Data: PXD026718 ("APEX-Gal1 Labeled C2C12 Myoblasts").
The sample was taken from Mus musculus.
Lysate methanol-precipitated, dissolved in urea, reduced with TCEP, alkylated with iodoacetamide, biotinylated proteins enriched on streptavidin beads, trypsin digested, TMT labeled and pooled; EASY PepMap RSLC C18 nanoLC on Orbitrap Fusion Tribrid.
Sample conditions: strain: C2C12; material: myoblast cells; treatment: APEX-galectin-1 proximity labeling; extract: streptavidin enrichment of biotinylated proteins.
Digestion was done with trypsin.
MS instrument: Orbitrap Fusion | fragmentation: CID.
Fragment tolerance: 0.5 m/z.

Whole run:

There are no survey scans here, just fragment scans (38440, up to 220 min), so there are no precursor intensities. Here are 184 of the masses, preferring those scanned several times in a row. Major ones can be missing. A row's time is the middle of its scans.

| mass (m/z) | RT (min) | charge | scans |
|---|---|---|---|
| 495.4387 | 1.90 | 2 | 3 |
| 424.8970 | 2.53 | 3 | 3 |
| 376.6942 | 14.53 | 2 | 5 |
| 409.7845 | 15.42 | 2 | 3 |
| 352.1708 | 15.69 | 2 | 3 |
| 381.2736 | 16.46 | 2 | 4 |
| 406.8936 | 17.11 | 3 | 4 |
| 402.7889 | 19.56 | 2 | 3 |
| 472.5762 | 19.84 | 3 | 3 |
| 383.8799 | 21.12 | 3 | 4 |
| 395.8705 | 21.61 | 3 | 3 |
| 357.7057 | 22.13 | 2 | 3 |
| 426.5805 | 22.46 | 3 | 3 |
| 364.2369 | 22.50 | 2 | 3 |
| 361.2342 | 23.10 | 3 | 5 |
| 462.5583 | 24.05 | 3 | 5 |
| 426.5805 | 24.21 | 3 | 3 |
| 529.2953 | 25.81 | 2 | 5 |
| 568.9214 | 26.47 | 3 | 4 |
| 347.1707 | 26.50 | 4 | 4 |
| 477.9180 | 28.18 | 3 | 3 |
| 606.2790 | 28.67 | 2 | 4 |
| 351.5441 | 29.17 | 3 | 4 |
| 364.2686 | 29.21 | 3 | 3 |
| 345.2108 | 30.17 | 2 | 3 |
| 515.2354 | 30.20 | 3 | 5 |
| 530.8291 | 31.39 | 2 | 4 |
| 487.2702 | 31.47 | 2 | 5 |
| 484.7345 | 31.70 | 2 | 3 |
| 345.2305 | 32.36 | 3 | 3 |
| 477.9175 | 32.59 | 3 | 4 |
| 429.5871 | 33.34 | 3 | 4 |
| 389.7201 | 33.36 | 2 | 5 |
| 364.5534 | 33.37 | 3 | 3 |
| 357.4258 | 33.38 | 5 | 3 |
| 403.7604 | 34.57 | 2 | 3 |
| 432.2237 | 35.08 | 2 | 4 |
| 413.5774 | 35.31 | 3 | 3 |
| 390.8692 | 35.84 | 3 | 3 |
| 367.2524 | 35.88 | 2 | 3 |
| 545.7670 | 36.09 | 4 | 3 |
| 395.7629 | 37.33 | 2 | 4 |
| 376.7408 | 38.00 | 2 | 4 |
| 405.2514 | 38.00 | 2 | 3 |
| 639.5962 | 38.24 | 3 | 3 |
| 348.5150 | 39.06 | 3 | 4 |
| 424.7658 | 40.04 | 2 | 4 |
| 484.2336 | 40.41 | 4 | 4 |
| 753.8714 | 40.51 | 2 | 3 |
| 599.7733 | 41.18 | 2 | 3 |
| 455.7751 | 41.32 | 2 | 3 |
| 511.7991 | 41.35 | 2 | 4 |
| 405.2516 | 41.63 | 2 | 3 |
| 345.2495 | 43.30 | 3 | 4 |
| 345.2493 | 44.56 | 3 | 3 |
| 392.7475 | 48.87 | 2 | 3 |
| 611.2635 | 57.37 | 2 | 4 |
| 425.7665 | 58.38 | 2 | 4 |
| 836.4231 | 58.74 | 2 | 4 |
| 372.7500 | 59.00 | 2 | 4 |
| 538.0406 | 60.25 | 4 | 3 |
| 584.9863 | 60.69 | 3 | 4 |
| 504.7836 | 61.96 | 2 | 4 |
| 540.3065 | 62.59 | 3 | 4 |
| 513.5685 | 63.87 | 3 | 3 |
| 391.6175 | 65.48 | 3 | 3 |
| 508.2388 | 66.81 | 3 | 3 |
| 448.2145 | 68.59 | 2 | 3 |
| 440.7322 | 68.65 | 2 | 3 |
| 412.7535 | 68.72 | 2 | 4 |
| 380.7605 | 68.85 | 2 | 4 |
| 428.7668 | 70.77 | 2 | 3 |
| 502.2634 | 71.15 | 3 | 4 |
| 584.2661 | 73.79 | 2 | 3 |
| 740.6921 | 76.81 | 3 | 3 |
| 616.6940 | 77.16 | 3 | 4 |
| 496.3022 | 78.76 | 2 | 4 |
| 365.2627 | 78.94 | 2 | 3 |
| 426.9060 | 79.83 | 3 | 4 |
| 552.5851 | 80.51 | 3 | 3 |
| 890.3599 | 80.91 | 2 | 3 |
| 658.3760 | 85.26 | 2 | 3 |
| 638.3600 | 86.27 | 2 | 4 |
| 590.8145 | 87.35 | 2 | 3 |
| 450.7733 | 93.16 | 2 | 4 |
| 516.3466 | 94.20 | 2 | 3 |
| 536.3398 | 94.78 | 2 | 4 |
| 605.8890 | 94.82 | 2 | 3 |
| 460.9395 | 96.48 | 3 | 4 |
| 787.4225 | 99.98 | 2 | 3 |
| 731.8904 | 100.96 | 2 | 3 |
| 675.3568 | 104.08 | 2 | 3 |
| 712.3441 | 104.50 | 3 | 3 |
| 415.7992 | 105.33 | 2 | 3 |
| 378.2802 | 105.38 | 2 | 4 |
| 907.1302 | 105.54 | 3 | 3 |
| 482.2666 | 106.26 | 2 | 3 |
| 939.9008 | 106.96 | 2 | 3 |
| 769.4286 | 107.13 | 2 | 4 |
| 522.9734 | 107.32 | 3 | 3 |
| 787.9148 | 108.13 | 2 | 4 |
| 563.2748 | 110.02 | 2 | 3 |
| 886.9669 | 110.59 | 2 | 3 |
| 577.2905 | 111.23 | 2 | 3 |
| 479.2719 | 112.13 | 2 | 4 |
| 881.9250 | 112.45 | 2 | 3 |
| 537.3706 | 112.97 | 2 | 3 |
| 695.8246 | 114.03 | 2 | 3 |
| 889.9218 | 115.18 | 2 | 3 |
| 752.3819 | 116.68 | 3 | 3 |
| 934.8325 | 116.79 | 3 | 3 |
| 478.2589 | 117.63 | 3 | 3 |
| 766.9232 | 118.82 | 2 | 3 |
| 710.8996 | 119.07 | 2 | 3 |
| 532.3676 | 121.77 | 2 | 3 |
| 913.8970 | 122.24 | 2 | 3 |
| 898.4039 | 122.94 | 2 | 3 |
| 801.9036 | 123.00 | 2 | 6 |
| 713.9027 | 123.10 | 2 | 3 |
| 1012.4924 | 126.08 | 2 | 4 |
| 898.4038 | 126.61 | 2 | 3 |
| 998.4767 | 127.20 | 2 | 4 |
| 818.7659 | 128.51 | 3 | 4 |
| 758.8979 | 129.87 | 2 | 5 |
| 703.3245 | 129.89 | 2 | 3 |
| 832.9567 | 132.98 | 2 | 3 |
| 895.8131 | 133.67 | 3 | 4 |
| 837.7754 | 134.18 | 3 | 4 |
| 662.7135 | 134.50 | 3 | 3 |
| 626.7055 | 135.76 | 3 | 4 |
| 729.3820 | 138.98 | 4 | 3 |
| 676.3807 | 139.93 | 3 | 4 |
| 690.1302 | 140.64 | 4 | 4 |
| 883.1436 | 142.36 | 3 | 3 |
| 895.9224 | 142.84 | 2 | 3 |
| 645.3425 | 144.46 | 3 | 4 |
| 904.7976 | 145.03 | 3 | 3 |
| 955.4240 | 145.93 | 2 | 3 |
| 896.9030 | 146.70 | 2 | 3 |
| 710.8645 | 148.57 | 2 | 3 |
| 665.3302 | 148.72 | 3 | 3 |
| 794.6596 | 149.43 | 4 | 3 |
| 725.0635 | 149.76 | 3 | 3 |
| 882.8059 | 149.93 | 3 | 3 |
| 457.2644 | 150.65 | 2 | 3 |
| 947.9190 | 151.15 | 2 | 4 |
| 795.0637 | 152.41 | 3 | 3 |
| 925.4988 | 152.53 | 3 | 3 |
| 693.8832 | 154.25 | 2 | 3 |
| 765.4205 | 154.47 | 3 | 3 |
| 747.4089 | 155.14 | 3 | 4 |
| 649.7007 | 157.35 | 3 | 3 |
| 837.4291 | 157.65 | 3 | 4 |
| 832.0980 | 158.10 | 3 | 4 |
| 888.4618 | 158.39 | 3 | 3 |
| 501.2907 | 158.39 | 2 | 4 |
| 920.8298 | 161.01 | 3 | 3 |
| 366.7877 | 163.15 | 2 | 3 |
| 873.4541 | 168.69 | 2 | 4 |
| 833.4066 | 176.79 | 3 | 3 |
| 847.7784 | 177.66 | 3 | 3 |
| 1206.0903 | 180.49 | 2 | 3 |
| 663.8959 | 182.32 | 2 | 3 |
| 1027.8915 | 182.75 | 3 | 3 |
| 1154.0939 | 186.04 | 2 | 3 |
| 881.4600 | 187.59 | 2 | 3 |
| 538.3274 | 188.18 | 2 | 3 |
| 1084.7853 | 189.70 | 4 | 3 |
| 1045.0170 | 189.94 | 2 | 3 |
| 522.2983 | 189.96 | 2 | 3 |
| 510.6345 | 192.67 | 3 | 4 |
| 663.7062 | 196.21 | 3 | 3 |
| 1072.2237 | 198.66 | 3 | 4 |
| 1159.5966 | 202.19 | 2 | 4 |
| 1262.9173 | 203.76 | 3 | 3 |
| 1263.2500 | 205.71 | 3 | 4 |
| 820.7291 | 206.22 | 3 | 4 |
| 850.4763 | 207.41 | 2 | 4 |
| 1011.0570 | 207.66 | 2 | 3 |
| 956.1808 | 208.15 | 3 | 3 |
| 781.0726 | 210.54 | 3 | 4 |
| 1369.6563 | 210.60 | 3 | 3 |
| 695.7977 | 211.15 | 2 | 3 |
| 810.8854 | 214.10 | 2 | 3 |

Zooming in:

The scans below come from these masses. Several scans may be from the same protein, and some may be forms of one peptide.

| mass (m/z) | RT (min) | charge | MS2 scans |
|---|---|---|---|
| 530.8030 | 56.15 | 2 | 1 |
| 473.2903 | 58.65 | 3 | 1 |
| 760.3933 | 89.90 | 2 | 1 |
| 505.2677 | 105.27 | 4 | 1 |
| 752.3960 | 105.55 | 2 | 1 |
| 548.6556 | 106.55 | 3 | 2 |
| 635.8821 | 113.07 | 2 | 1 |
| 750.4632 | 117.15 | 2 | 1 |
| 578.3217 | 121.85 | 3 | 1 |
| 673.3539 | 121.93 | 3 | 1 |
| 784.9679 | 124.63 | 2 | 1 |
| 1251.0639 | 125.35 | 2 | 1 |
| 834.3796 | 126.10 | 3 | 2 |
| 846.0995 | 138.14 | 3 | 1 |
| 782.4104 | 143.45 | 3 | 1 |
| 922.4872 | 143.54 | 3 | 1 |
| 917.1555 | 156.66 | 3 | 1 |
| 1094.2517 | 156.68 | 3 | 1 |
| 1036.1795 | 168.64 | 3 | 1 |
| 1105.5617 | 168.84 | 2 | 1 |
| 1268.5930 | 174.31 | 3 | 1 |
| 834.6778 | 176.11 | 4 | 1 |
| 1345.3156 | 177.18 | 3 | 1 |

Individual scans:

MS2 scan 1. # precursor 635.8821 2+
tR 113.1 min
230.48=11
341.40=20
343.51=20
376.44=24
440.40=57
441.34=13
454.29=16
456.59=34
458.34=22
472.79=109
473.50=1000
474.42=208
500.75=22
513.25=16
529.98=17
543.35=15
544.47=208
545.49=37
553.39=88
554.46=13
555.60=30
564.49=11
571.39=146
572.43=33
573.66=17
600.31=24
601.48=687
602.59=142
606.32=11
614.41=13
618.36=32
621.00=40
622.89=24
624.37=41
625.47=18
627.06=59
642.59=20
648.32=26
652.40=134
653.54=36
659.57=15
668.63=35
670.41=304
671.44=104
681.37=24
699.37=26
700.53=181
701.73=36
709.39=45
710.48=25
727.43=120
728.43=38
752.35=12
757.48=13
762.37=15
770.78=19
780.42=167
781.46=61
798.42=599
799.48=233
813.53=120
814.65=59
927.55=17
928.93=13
Possible sequences:
#1 DGVSVLVGAPK[TMT6plex], probability 0.99
Fragment assignments: 376.44 y1; 473.50 y2; 544.47 y3; 601.48 y4; 700.53 y5; 813.53 y6; 458.34 b5; 571.39 b6; 670.41 b7; 727.43 b8; 798.42 b9; 440.40 b5-H2O; 553.39 b6-H2O; 652.40 b7-H2O; 709.39 b8-H2O; 780.42 b9-H2O; 627.06 parent-H2O^2; 441.34 b5-H2O M+1; 474.42 y2 M+1; 545.49 y3 M+1; 554.46 b6-H2O M+1; 572.43 b6 M+1; 602.59 y4 M+1; 653.54 b7-H2O M+1; 671.44 b7 M+1; 701.73 y5 M+1; 710.48 b8-H2O M+1; 728.43 b8 M+1; 781.46 b9-H2O M+1; 799.48 b9 M+1; 814.65 y6 M+1

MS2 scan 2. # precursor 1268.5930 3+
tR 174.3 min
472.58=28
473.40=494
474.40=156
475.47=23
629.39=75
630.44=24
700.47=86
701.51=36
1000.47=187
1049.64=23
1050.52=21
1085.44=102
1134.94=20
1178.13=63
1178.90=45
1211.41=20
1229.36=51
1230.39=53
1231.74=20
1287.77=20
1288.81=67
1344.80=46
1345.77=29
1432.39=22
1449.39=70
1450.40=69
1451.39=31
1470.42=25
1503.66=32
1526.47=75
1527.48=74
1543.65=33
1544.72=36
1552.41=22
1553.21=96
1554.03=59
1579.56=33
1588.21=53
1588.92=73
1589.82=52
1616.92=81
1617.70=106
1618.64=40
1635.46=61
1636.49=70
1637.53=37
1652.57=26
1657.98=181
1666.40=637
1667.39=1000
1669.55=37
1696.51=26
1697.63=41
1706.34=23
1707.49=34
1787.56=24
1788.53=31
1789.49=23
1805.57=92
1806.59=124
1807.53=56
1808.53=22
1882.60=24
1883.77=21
Possible sequences:
#1 QASSVYDDSYLGYSVAVGEFSGDDTEDFVAGVPK[TMT6plex], probability 0.90
Fragment assignments: 473.40 y2; 629.39 y4; 700.47 y5; 1000.47 y17^2; 1049.64 y18^2; 1085.44 y19^2; 1178.13 y21^2; 1344.80 y24^2; 1229.36 b11; 1449.39 b13; 1805.57 b17; 1588.21 b30^2; 1616.92 b31^2; 1211.41 b11-H2O; 1617.70 b15-H2O; 1543.65 b29-H2O^2; 1666.40 y29^2 or b32^2; 474.40 y2 M+1; 630.44 y4 M+1; 701.51 y5 M+1; 1450.40 b13 M+1

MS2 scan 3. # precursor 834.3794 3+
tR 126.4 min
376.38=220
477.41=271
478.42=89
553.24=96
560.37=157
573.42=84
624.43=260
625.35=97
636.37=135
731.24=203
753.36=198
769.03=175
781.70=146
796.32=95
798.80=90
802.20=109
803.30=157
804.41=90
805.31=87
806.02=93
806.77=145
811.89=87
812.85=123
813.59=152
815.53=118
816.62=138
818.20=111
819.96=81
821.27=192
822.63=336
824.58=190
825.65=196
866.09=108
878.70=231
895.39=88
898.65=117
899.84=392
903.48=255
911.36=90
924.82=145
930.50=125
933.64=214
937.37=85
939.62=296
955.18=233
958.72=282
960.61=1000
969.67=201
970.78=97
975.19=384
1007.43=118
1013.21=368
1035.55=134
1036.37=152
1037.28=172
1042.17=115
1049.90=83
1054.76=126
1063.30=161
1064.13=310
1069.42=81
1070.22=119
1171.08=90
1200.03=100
Possible sequences:
#1 SDFGSAAGQGYC[Carbamidomethyl]QGGFSAEFTK[TMT6plex], probability 0.90
Fragment assignments: 376.38 y1; 477.41 y2; 624.43 y3; 824.58 y5; 933.64 y15^2; 636.37 b7; 939.62 b19^2; 1013.21 b20^2; 866.09 b18-H2O^2; 478.42 y2 M+1; 625.35 y3 M+1

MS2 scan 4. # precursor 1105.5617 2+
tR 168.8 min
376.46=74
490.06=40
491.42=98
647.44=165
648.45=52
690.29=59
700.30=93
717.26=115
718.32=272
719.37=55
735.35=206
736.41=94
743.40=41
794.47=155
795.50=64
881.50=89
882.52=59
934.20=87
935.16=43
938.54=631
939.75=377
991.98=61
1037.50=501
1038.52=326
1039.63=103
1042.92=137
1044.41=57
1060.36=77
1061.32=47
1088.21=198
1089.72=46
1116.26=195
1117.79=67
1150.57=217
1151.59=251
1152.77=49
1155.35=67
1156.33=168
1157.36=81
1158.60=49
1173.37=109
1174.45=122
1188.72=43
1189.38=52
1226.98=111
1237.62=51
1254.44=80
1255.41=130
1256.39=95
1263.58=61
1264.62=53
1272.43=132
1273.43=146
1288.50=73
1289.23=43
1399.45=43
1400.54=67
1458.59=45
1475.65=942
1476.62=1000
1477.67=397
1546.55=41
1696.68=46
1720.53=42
Possible sequences:
#1 DLDGNGYPDLIVGSFGVDK[TMT6plex], probability 0.99
Fragment assignments: 491.42 y2; 647.44 y4; 794.47 y5; 881.50 y6; 938.54 y7; 1037.50 y8; 1150.57 y9; 1263.58 y10; 1475.65 y12; 934.20 y16^2; 735.35 b7; 1060.36 b10; 1173.37 b11; 1272.43 b12; 1458.59 y12-NH3; 717.26 b7-H2O; 718.32 b7-NH3; 1155.35 b11-H2O; 1156.33 b11-NH3; 1254.44 b12-H2O; 1255.41 b12-NH3; 1399.45 b14-NH3; 1546.55 b15-NH3; 648.45 y4 M+1; 719.37 b7-NH3 M+1; 736.41 b7 M+1; 795.50 y5 M+1; 882.52 y6 M+1; 1038.52 y8 M+1; 1061.32 b10 M+1; 1157.36 b11-NH3 M+1; 1256.39 b12-NH3 M+1; 1264.62 y10 M+1; 1476.62 y12 M+1

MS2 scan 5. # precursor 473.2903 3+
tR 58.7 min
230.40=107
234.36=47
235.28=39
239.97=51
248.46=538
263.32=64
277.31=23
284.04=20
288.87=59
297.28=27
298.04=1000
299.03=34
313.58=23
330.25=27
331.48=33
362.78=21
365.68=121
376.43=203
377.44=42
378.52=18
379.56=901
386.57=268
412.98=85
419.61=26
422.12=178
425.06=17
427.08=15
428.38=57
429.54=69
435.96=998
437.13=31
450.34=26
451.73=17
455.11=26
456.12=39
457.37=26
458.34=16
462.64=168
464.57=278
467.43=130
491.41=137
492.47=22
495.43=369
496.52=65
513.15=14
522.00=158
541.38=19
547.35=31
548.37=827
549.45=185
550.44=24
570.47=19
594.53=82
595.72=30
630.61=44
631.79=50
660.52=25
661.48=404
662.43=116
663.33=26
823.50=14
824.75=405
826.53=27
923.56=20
Possible sequences:
#1 K[TMT6plex]HVYLGDK[TMT6plex], probability 0.70
#2 [TMT6plex]-KHVYLGDK[TMT6plex], probability 0.20
The fragments leave the site open.
Fragment assignments under the best match: 376.43 y1; 491.41 y2; 548.37 y3; 661.48 y4; 331.48 y4^2; 824.75 y5; 412.98 y5^2; 462.64 y6^2; 495.43 b2; 248.46 b2^2; 594.53 b3; 298.04 b3^2; 379.56 b4^2; 435.96 b5^2; 464.57 b6^2; 522.00 b7^2 or y7-H2O^2; 377.44 y1 M+1; 492.47 y2 M+1; 496.52 b2 M+1; 549.45 y3 M+1; 595.72 b3 M+1; 662.43 y4 M+1

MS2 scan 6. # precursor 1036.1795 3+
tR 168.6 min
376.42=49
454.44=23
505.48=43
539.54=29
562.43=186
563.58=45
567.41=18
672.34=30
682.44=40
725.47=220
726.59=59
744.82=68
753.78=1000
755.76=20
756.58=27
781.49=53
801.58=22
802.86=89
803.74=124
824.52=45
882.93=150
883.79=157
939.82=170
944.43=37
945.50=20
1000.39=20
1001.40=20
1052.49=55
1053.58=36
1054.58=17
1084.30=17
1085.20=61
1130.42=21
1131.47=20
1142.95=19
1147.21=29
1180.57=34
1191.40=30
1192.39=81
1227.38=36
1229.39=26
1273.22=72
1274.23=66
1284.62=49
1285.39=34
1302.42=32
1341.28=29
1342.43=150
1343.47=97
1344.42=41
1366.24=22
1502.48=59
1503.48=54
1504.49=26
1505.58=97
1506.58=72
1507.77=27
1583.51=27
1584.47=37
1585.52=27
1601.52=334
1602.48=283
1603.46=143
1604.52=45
Possible sequences:
#1 AQILLDC[Carbamidomethyl]GEDNIC[Carbamidomethyl]VPDLQLDVYGEK[TMT6plex], probability 0.99
Fragment assignments: 562.43 y3; 725.47 y4; 824.52 y5; 1052.49 y7; 1180.57 y8; 1505.58 y11; 753.78 y11^2; 802.86 y12^2; 882.93 y13^2; 939.82 y14^2; 1147.21 y18^2; 1284.62 y20^2; 1341.28 y21^2; 1000.39 b9; 1229.39 b11; 1342.43 b12; 1502.48 b13; 1601.52 b14; 1191.40 b21^2; 1273.22 b22^2; 1366.24 b24^2; 1583.51 b14-H2O; 563.58 y3 M+1; 726.59 y4 M+1; 1053.58 y7 M+1; 1343.47 b12 M+1; 1503.48 b13 M+1; 1506.58 y11 M+1; 1602.48 b14 M+1

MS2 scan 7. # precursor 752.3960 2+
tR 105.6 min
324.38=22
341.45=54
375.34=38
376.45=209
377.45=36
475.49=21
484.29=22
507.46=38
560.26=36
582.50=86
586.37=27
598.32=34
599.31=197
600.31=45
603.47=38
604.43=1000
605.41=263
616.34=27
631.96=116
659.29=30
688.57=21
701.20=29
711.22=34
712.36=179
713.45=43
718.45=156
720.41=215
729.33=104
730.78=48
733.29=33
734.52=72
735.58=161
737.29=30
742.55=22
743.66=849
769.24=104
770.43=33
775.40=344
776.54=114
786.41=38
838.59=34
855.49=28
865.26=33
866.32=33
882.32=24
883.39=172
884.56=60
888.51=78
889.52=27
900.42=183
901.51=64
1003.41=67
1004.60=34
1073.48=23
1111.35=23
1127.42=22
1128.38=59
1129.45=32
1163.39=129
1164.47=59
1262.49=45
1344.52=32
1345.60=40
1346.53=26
Possible sequences:
#1 QLVC[Carbamidomethyl]DLGNPMK[TMT6plex], probability 0.99
Fragment assignments: 376.45 y1; 507.46 y2; 604.43 y3; 718.45 y4; 775.40 y5; 888.51 y6; 1003.41 y7; 1163.39 y8; 582.50 y8^2; 1262.49 y9; 631.96 y9^2; 616.34 b5; 729.33 b6; 786.41 b7; 900.42 b8; 1128.38 b10; 586.37 y3-H2O; 484.29 b4-NH3; 598.32 b5-H2O; 599.31 b5-NH3; 711.22 b6-H2O; 712.36 b6-NH3; 769.24 b7-NH3; 882.32 b8-H2O; 883.39 b8-NH3; 1111.35 b10-NH3; 743.66 parent-H2O^2; 377.45 y1 M+1; 600.31 b5-NH3 M+1; 605.41 y3 M+1; 713.45 b6-NH3 M+1; 770.43 b7-NH3 M+1; 776.54 y5 M+1; 884.56 b8-NH3 M+1; 889.52 y6 M+1; 901.51 b8 M+1; 1004.60 y7 M+1; 1129.45 b10 M+1; 1164.47 y8 M+1

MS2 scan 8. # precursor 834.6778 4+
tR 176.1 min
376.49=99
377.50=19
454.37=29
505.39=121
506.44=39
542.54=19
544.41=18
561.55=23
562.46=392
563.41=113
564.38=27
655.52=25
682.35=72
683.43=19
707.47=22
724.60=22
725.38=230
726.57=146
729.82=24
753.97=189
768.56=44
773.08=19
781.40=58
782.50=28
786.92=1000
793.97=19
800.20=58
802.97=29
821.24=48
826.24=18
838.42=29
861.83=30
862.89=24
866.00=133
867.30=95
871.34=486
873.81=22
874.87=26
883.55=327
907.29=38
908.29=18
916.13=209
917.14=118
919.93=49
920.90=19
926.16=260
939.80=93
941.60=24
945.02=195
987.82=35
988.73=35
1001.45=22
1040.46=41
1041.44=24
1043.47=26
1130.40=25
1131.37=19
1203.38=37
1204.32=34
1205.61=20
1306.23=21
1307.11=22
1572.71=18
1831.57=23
Relative to scan 6, the neutral mass is about 229.17 Da heavier. Recurring here: that scan's y3, y4 and y12^2. Shifted by that mass, divided by the ion's charge: that scan's b21^2 to 1306.23.
Possible sequences:
#1 [TMT6plex]-AQILLDC[Carbamidomethyl]GEDNIC[Carbamidomethyl]VPDLQLDVYGEK[TMT6plex], probability 0.90
Fragment assignments: 376.49 y1; 505.39 y2; 562.46 y3; 725.38 y4; 802.97 y12^2; 655.52 b4; 768.56 b5; 1043.47 b7; 916.13 b14^2; 1306.23 b21^2; 707.47 y4-H2O; 939.80 y14^2 or y6; 377.50 y1 M+1; 506.44 y2 M+1; 563.41 y3 M+1

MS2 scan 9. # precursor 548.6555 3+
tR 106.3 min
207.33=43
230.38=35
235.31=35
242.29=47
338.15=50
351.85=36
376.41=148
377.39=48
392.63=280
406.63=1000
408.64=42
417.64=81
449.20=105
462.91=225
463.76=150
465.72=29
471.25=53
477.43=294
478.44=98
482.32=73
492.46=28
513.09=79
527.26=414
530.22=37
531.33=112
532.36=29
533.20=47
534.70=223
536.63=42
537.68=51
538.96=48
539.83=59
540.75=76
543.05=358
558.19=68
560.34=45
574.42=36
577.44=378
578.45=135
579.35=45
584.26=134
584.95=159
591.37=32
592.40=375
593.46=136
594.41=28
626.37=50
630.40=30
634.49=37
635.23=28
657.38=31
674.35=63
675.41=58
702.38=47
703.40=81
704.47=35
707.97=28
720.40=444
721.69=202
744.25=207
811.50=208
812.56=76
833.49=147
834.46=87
Possible sequences:
#1 [TMT6plex]-FTVPHLQDTK[TMT6plex], probability 0.99
Fragment assignments: 376.41 y1; 477.43 y2; 592.40 y3; 720.40 y4; 833.49 y5; 534.70 y7^2; 634.49 y9^2; 577.44 b3; 674.35 b4; 811.50 b5; 406.63 b5^2; 462.91 b6^2; 527.26 b7^2; 574.42 y3-H2O; 703.40 y4-NH3; 417.64 y5^2 or y9-H2O^3; 584.26 y8^2 or b8^2; 543.05 parent-H2O^3; 578.45 b3 M+1; 593.46 y3 M+1; 704.47 y4-NH3 M+1; 812.56 b5 M+1; 834.46 y5 M+1

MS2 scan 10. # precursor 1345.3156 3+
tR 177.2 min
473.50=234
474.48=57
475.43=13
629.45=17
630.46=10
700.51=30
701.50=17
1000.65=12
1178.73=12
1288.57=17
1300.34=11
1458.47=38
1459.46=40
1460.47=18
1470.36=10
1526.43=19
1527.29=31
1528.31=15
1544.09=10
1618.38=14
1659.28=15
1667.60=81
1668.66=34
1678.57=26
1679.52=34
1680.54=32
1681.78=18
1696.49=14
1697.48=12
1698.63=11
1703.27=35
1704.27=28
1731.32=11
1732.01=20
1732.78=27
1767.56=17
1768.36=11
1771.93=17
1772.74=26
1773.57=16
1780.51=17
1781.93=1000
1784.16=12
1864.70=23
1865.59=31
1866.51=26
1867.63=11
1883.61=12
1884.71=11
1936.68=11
Possible sequences:
#1 [TMT6plex]-QASSVYDDSYLGYSVAVGEFSGDDTEDFVAGVPK[TMT6plex] picked at isotope +1, probability 0.60
Fragment assignments: 700.51 y5; 1527.29 y27^2; 1458.47 b11; 1678.57 b13; 1864.70 b15; 1667.60 b29^2; 473.50 y7^2 or y2; 701.50 y5 M+1; 1459.46 b11 M+1; 1679.52 b13 M+1; 1865.59 b15 M+1

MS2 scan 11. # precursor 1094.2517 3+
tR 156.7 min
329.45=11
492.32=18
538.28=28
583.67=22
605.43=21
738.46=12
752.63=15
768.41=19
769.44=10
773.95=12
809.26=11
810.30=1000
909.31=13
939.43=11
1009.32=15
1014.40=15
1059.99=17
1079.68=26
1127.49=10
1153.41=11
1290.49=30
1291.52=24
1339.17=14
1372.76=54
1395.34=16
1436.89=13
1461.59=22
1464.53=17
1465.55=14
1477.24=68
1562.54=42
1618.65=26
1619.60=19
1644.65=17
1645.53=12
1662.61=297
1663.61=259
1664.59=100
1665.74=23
Possible sequences:
#1 [TMT6plex]-VYIYLQRPAGIDPTPTLTLTGQDEFSR, probability 0.99
Fragment assignments: 538.28 y4; 1662.61 y15; 1477.24 y26^2; 605.43 b3; 583.67 b7^2; 1618.65 b12; 810.30 b12^2; 1619.60 b12 M+1; 1663.61 y15 M+1

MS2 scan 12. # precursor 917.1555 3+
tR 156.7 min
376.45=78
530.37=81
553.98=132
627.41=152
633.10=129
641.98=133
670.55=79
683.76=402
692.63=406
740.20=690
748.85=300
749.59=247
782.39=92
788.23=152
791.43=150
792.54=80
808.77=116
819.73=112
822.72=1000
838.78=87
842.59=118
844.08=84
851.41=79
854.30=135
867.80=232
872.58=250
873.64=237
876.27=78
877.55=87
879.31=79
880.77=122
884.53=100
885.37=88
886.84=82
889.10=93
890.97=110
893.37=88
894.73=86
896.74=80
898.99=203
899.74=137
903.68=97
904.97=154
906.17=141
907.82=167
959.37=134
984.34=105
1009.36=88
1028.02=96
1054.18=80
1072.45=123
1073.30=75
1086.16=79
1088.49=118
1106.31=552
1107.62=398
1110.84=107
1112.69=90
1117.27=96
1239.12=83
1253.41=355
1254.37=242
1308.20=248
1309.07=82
Possible sequences:
#1 [TMT6plex]-GRPIISASASLTIFPSMFNPEER, probability 0.90
Fragment assignments: 1009.36 y8; 1106.31 y9; 1253.41 y10; 683.76 y11^2; 641.98 b11^2; 692.63 b12^2; 748.85 b13^2; 822.72 b14^2; 1110.84 b19^2; 740.20 b13-H2O^2 or b13-NH3^2; 1254.37 y10 M+1

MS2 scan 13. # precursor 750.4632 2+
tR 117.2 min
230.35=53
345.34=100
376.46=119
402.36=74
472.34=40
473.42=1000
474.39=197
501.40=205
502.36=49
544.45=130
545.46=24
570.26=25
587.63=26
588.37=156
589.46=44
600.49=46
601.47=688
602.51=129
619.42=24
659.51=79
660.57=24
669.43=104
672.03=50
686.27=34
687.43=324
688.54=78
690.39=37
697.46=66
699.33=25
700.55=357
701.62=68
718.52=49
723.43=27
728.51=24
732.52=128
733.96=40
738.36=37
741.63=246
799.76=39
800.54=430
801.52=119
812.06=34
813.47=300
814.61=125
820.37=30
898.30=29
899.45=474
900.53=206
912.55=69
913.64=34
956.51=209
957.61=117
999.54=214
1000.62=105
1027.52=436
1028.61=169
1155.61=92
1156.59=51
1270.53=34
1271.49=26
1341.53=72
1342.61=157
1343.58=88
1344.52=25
Compared with scan 1, the neutral mass is about 229.16 Da heavier. The peaks in common include scan 1's y1, y3, y4, y5 and y6. Shifted by that mass: that scan's b5 to 687.43, b6 to 800.54, b7 to 899.45, b8 to 956.51, b9 to 1027.52.
Possible sequences:
#1 [TMT6plex]-DGVSVLVGAPK[TMT6plex], probability 0.99
Fragment assignments: 376.46 y1; 544.45 y3; 601.47 y4; 700.55 y5; 813.47 y6; 912.55 y7; 999.54 y8; 1155.61 y10; 345.34 b1; 402.36 b2; 501.40 b3; 588.37 b4; 687.43 b5; 800.54 b6; 899.45 b7; 956.51 b8; 1027.52 b9; 570.26 b4-H2O; 669.43 b5-H2O; 659.51 a5; 473.42 y2 or a3; 741.63 parent-H2O^2; 502.36 b3 M+1; 545.46 y3 M+1; 589.46 b4 M+1; 602.51 y4 M+1; 688.54 b5 M+1; 701.62 y5 M+1; 801.52 b6 M+1; 814.61 y6 M+1; 900.53 b7 M+1; 913.64 y7 M+1; 957.61 b8 M+1; 1000.62 y8 M+1; 1028.61 b9 M+1; 1156.59 y10 M+1

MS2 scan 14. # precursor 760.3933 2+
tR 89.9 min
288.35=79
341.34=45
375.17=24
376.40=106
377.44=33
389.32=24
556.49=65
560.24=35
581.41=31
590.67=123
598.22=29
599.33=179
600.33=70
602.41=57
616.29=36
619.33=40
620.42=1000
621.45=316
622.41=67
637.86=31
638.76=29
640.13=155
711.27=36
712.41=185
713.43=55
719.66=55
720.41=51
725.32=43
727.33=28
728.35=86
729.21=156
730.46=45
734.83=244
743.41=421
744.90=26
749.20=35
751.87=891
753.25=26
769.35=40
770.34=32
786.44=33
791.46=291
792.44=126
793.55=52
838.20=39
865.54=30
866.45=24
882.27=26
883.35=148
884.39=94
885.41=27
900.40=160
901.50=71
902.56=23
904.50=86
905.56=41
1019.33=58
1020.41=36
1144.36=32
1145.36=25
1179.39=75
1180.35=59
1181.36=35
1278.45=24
Compared with scan 7, the neutral mass is about 15.99 Da heavier. Shared peaks include that scan's b5, b6, b7, b8 and y1. Shifted by that mass, divided by the ion's charge: that scan's y3 to 620.42, y5 to 791.46, y6 to 904.50, y8^2 to 590.67, y9^2 to 640.13.
Possible sequences:
#1 QLVC[Carbamidomethyl]DLGNPM[Oxidation]K[TMT6plex], probability 0.90
#2 QLVC[Carbamidomethyl]DLGNP[Oxidation]MK[TMT6plex], probability 0.05
The fragments leave the site open.
Fragment assignments under the best match: 376.40 y1; 620.42 y3; 791.46 y5; 904.50 y6; 590.67 y8^2; 640.13 y9^2; 341.34 b3; 616.29 b5; 729.21 b6; 786.44 b7; 900.40 b8; 602.41 y3-H2O; 598.22 b5-H2O; 599.33 b5-NH3; 711.27 b6-H2O; 712.41 b6-NH3; 769.35 b7-NH3; 883.35 b8-NH3; 751.87 parent-H2O^2; 377.44 y1 M+1; 600.33 b5-NH3 M+1; 621.45 y3 M+1; 713.43 b6-NH3 M+1; 792.44 y5 M+1; 884.39 b8-NH3 M+1; 901.50 b8 M+1; 905.56 y6 M+1

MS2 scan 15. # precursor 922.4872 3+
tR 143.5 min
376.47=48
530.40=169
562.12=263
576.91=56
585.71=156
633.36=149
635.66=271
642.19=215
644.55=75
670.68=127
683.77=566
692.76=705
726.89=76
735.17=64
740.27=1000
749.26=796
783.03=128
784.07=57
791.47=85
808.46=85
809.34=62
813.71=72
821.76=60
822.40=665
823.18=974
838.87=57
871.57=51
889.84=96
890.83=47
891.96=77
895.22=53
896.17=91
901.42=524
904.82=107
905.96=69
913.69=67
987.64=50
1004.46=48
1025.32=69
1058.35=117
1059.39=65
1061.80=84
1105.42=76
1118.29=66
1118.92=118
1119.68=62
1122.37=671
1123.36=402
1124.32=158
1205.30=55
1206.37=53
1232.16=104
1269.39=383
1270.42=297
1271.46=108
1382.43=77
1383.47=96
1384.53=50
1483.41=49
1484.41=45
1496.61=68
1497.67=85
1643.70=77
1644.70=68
Compared with scan 12, this peptide measures about 16.00 Da heavier. Recurring here: that scan's b11^2, b12^2, b13^2 and b14^2. Moved by the same mass, divided by the ion's charge: scan 12's b19^2 to 1118.92, y8 to 1025.32, y9 to 1122.37, y10 to 1269.39.
Possible sequences:
#1 [TMT6plex]-GRPIISASASLTIFPSM[Oxidation]FNPEER, probability 0.90
Fragment assignments: 530.40 y4; 791.47 y6; 1025.32 y8; 1122.37 y9; 1269.39 y10; 1382.43 y11; 1483.41 y12; 585.71 b10^2; 642.19 b11^2; 692.76 b12^2; 749.26 b13^2; 1643.70 b14; 822.40 b14^2; 1061.80 b18^2; 1118.92 b19^2; 1105.42 y9-NH3; 633.36 b11-NH3^2 or b11-H2O^2; 740.27 b13-H2O^2 or b13-NH3^2; 1123.36 y9 M+1; 1270.42 y10 M+1; 1484.41 y12 M+1; 1644.70 b14 M+1

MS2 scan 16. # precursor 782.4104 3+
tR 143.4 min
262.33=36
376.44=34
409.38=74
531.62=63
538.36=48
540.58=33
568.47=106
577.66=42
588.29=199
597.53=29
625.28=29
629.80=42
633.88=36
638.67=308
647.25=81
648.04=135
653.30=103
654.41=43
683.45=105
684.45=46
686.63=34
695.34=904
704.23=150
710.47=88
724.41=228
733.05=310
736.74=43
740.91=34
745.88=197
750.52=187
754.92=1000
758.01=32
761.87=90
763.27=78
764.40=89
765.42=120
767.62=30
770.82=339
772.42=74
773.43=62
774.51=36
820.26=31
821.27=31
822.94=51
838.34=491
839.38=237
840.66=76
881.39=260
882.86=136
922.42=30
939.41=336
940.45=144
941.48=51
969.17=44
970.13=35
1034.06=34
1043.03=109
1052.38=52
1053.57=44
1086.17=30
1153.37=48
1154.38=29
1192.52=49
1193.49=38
Possible sequences:
#1 [TMT6plex]-PAGIDPTPTLTLTGQDEFSR, probability 0.99
Fragment assignments: 538.36 y4; 653.30 y5; 838.34 y7; 939.41 y8; 633.88 y11^2; 733.05 y13^2; 683.45 b5; 647.25 b11^2; 704.23 b12^2; 754.92 b13^2; 969.17 b17^2; 1043.03 b18^2; 1086.17 b19^2; 764.40 y6-NH3; 820.26 y7-H2O; 922.42 y8-NH3; 822.94 y15-H2O^2; 638.67 b11-H2O^2; 568.47 b4 or y10-H2O^2; 588.29 b10-H2O^2 or b10-NH3^2; 745.88 b13-H2O^2 or b13-NH3^2; 881.39 b7 or y16-NH3^2; 654.41 y5 M+1; 839.38 y7 M+1; 940.45 y8 M+1

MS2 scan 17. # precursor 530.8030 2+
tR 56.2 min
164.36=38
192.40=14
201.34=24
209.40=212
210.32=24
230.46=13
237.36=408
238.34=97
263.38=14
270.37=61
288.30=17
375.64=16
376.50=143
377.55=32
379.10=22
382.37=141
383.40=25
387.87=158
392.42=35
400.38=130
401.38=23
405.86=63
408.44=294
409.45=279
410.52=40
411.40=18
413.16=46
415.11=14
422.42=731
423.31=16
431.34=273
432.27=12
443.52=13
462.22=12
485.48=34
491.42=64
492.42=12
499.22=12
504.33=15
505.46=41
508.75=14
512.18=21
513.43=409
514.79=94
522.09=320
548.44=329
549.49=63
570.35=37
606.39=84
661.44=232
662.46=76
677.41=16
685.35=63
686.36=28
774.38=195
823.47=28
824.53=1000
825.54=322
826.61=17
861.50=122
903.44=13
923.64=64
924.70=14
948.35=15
Possible sequences:
#1 HVYLGDK[TMT6plex], probability 0.99
Fragment assignments: 376.50 y1; 491.42 y2; 548.44 y3; 661.44 y4; 824.53 y5; 923.64 y6; 237.36 b2; 400.38 b3; 513.43 b4; 570.35 b5; 685.35 b6; 382.37 b3-H2O; 209.40 a2; 485.48 a4; 522.09 parent-H2O^2; 377.55 y1 M+1; 383.40 b3-H2O M+1; 401.38 b3 M+1; 492.42 y2 M+1; 549.49 y3 M+1; 662.46 y4 M+1; 686.36 b6 M+1; 825.54 y5 M+1; 924.70 y6 M+1

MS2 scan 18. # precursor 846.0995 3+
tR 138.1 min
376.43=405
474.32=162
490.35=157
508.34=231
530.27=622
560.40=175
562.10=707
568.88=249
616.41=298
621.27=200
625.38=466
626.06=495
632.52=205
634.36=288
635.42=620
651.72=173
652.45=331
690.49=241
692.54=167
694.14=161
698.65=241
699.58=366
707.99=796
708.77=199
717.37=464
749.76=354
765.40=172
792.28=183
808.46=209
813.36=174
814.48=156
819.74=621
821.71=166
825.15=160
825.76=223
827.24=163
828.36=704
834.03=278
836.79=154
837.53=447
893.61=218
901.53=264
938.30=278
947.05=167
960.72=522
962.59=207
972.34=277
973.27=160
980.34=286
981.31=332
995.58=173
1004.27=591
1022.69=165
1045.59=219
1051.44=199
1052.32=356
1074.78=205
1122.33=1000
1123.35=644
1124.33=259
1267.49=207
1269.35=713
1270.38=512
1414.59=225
Compared with scan 15, the neutral mass is about 229.16 Da lighter. Shared peaks include that scan's y4, y9 and y10. Moved by the same mass, divided by the ion's charge: scan 15's b13^2 to 634.36, b14 to 1414.59, b14^2 to 707.99, b18^2 to 947.05, b19^2 to 1004.27.
Possible sequences:
#1 GRPIISASASLTIFPSM[Oxidation]FNPEER, probability 0.65
Fragment assignments: 530.27 y4; 938.30 y7; 1122.33 y9; 1269.35 y10; 635.42 y10^2; 827.24 y22^3; 1267.49 b13; 634.36 b13^2; 1414.59 b14; 707.99 b14^2; 947.05 b18^2; 1004.27 b19^2; 1052.32 b20^2; 765.40 b8-NH3; 568.88 b12-H2O^2; 625.38 b13-H2O^2; 1123.35 y9 M+1; 1270.38 y10 M+1

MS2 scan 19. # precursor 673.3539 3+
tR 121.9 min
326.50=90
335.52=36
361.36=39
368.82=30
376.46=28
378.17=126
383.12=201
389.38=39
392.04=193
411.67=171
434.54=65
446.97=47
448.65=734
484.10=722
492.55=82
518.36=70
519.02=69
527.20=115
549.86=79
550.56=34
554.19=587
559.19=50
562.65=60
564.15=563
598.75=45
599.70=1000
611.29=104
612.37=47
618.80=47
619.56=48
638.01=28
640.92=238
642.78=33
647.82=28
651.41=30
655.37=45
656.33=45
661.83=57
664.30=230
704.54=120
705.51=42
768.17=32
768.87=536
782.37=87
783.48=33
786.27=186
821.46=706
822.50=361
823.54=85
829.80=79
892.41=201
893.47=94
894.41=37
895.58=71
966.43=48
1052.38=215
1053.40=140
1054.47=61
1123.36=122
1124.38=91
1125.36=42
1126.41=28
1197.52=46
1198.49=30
Possible sequences:
#1 [TMT6plex]-AHGSSILAC[Carbamidomethyl]APLYSWR, probability 0.99
Fragment assignments: 361.36 y2; 611.29 y4; 821.46 y6; 411.67 y6^2; 892.41 y7; 1052.38 y8; 527.20 y8^2; 1123.36 y9; 618.80 y10^2; 782.37 b6; 392.04 b6^2; 895.58 b7; 966.43 b8; 484.10 b8^2; 564.15 b9^2; 1197.52 b10; 599.70 b10^2; 647.82 b11^2; 704.54 b12^2; 786.27 b13^2; 651.41 b5-H2O; 612.37 y4 M+1; 783.48 b6 M+1; 822.50 y6 M+1; 893.47 y7 M+1; 1053.40 y8 M+1; 1124.38 y9 M+1; 1198.49 b10 M+1

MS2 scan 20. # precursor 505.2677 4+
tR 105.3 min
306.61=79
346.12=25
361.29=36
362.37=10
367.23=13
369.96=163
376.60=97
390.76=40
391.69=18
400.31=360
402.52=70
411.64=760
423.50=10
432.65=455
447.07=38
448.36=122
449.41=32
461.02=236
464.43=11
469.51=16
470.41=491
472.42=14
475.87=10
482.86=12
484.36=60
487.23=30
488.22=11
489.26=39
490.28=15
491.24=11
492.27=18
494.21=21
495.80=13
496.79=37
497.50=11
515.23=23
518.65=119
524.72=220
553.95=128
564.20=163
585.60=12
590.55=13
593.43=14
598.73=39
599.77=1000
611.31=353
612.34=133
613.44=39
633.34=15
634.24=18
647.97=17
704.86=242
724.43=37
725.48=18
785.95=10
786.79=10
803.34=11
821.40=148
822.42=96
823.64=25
Same neutral mass as scan 19, in a different charge state, but 17 min earlier. The peaks in common include scan 19's b10^2, b12^2, y2, y4, y6 and y6^2.
Possible sequences:
#1 [TMT6plex]-AHGSSILAC[Carbamidomethyl]APLYSWR, probability 0.90
Fragment assignments: 361.29 y2; 611.31 y4; 724.43 y5; 821.40 y6; 411.64 y6^2; 599.77 b10^2; 704.86 b12^2; 448.36 y3 or b7^2; 564.20 b9^2 or b4-H2O; 362.37 y2 M+1; 612.34 y4 M+1; 725.48 y5 M+1; 822.42 y6 M+1

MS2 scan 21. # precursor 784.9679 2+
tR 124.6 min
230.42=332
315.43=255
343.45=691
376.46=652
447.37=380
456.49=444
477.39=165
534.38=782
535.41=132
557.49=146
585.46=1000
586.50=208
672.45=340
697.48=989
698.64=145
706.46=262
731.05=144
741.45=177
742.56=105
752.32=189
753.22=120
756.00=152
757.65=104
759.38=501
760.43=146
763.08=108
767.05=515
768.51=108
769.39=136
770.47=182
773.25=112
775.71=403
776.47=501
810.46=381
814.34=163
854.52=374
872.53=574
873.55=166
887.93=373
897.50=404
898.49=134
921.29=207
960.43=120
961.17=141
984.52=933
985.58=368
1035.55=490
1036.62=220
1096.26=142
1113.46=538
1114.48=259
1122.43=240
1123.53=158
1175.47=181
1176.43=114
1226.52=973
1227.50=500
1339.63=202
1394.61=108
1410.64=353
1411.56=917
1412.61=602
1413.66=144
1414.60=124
Possible sequences:
#1 [TMT6plex]-ILESSLYSAK[TMT6plex], probability 0.99
Fragment assignments: 376.46 y1; 447.37 y2; 534.38 y3; 697.48 y4; 810.46 y5; 897.50 y6; 984.52 y7; 1113.46 y8; 1226.52 y9; 343.45 b1; 456.49 b2; 585.46 b3; 672.45 b4; 759.38 b5; 872.53 b6; 1035.55 b7; 1122.43 b8; 741.45 b5-H2O; 854.52 b6-H2O; 315.43 a1; 557.49 a3 or y8^2; 775.71 parent-H2O^2; 535.41 y3 M+1; 586.50 b3 M+1; 698.64 y4 M+1; 742.56 b5-H2O M+1; 760.43 b5 M+1; 873.55 b6 M+1; 898.49 y6 M+1; 985.58 y7 M+1; 1036.62 b7 M+1; 1114.48 y8 M+1; 1123.53 b8 M+1; 1227.50 y9 M+1

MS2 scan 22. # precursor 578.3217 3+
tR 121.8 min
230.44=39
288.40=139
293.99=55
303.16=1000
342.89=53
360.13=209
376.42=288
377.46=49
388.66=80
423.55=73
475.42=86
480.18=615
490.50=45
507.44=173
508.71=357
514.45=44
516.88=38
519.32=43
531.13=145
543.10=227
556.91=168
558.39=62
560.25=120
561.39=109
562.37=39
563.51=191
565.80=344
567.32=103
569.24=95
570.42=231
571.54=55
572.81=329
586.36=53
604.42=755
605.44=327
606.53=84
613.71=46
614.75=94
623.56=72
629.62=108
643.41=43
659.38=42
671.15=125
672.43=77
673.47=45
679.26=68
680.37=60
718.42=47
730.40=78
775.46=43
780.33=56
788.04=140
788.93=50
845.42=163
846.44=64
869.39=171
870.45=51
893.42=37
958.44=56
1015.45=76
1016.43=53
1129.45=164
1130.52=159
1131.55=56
Compared with scan 7, the neutral mass is about 229.17 Da heavier. Shared peaks include that scan's y1, y2, y3, y4 and y5. Moved by the same mass: that scan's b5 to 845.42, b6 to 958.44, b7 to 1015.45, b8 to 1129.45.
Possible sequences:
#1 [TMT6plex]-QLVC[Carbamidomethyl]DLGNPMK[TMT6plex], probability 0.99
Fragment assignments: 376.42 y1; 507.44 y2; 604.42 y3; 303.16 y3^2; 718.42 y4; 360.13 y4^2; 775.46 y5; 570.42 b3; 730.40 b4; 845.42 b5; 958.44 b6; 480.18 b6^2; 1015.45 b7; 508.71 b7^2; 1129.45 b8; 565.80 b8^2; 586.36 y3-H2O; 572.81 parent-H2O^3; 377.46 y1 M+1; 571.54 b3 M+1; 605.44 y3 M+1; 846.44 b5 M+1; 1016.43 b7 M+1

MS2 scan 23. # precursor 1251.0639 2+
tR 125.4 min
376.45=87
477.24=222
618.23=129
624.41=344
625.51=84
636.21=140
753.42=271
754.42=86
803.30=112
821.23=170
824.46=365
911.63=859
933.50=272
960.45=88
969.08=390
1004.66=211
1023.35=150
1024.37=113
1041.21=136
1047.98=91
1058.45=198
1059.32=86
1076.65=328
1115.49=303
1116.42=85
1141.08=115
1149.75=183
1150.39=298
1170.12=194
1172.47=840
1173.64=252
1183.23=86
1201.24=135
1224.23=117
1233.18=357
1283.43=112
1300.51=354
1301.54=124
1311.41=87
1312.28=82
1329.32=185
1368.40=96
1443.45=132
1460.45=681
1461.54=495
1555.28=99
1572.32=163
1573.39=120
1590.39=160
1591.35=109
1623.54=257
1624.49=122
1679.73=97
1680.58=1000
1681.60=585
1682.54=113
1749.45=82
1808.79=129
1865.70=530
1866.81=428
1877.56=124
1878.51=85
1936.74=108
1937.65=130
The same neutral mass as scan 3, in a different charge state. Shared peaks include scan 3's b7, y2, y3, y5 and y15^2.
Possible sequences:
#1 SDFGSAAGQGYC[Carbamidomethyl]QGGFSAEFTK[TMT6plex], probability 0.99
Fragment assignments: 477.24 y2; 624.41 y3; 753.42 y4; 824.46 y5; 911.63 y6; 1058.45 y7; 1115.49 y8; 1172.47 y9; 1300.51 y10; 1460.45 y11; 1623.54 y12; 1680.58 y13; 1808.79 y14; 1865.70 y15; 933.50 y15^2; 1936.74 y16; 969.08 y16^2; 1004.66 y17^2; 1047.98 y18^2; 1076.65 y19^2; 636.21 b7; 821.23 b9; 1041.21 b11; 1201.24 b12; 1329.32 b13; 1443.45 b15; 1590.39 b16; 1877.56 b19; 1283.43 y10-NH3; 1141.08 y20-H2O^2; 618.23 b7-H2O; 803.30 b9-H2O; 1023.35 b11-H2O; 1183.23 b12-H2O; 1311.41 b13-H2O; 1368.40 b14-H2O; 625.51 y3 M+1; 754.42 y4 M+1; 1059.32 y7 M+1; 1116.42 y8 M+1; 1173.64 y9 M+1; 1301.54 y10 M+1; 1312.28 b13-H2O M+1; 1461.54 y11 M+1; 1591.35 b16 M+1; 1624.49 y12 M+1; 1681.60 y13 M+1; 1866.81 y15 M+1; 1878.51 b19 M+1; 1937.65 y16 M+1

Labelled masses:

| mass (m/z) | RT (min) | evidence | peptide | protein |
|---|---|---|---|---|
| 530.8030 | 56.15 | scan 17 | HVYLGDK[TMT6plex] | Itga5 |
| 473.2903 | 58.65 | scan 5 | K[TMT6plex]HVYLGDK[TMT6plex] (site uncertain) | Itga5 |
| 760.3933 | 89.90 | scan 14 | QLVC[Carbamidomethyl]DLGNPM[Oxidation]K[TMT6plex] (site uncertain) | Itga5 |
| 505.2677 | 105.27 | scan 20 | [TMT6plex]-AHGSSILAC[Carbamidomethyl]APLYSWR | Itga5 |
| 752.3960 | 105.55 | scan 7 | QLVC[Carbamidomethyl]DLGNPMK[TMT6plex] | Itga5 |
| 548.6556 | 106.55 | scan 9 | [TMT6plex]-FTVPHLQDTK[TMT6plex] | Itga5 |
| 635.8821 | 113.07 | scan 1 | DGVSVLVGAPK[TMT6plex] | Itga5 |
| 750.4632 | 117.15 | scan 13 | [TMT6plex]-DGVSVLVGAPK[TMT6plex] | Itga5 |
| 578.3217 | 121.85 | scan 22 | [TMT6plex]-QLVC[Carbamidomethyl]DLGNPMK[TMT6plex] | Itga5 |
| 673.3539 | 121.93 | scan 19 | [TMT6plex]-AHGSSILAC[Carbamidomethyl]APLYSWR | Itga5 |
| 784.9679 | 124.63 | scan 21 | [TMT6plex]-ILESSLYSAK[TMT6plex] | Itga5 |
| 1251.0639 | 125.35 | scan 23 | SDFGSAAGQGYC[Carbamidomethyl]QGGFSAEFTK[TMT6plex] | Itga5 |
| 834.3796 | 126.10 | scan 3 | SDFGSAAGQGYC[Carbamidomethyl]QGGFSAEFTK[TMT6plex] | Itga5 |
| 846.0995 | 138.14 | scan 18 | GRPIISASASLTIFPSM[Oxidation]FNPEER (uncertain) | Itga5, if the peptide is right |
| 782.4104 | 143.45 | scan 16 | [TMT6plex]-PAGIDPTPTLTLTGQDEFSR | Itga5 |
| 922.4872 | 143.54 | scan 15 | [TMT6plex]-GRPIISASASLTIFPSM[Oxidation]FNPEER | Itga5 |
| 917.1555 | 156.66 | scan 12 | [TMT6plex]-GRPIISASASLTIFPSMFNPEER | Itga5 |
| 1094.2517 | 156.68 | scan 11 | [TMT6plex]-VYIYLQRPAGIDPTPTLTLTGQDEFSR | Itga5 |
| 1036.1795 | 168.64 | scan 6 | AQILLDC[Carbamidomethyl]GEDNIC[Carbamidomethyl]VPDLQLDVYGEK[TMT6plex] | Itga5 |
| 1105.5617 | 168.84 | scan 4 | DLDGNGYPDLIVGSFGVDK[TMT6plex] | Itga5 |
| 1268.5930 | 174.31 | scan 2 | QASSVYDDSYLGYSVAVGEFSGDDTEDFVAGVPK[TMT6plex] | Itga5 |
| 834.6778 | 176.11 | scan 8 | [TMT6plex]-AQILLDC[Carbamidomethyl]GEDNIC[Carbamidomethyl]VPDLQLDVYGEK[TMT6plex] | Itga5 |
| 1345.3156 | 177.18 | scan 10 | [TMT6plex]-QASSVYDDSYLGYSVAVGEFSGDDTEDFVAGVPK[TMT6plex] picked at isotope +1 (uncertain) | Itga5, if the peptide is right |

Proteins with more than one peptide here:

- Scans 1, 2, 3, 4, 5, 6, 7, 8, 9, 11, 12, 13, 14, 15, 16, 17, 19, 20, 21, 22 and 23: 14 peptides of Integrin alpha-5 (Itga5, P11688). These scans cover residues 75-85, 123-132, 151-166, 197-218, 265-298, 368-394, 468-486, 492-514, 642-674, 731-741 and 752-761 of its 1053 residues. Scans 10 and 18 may belong here too.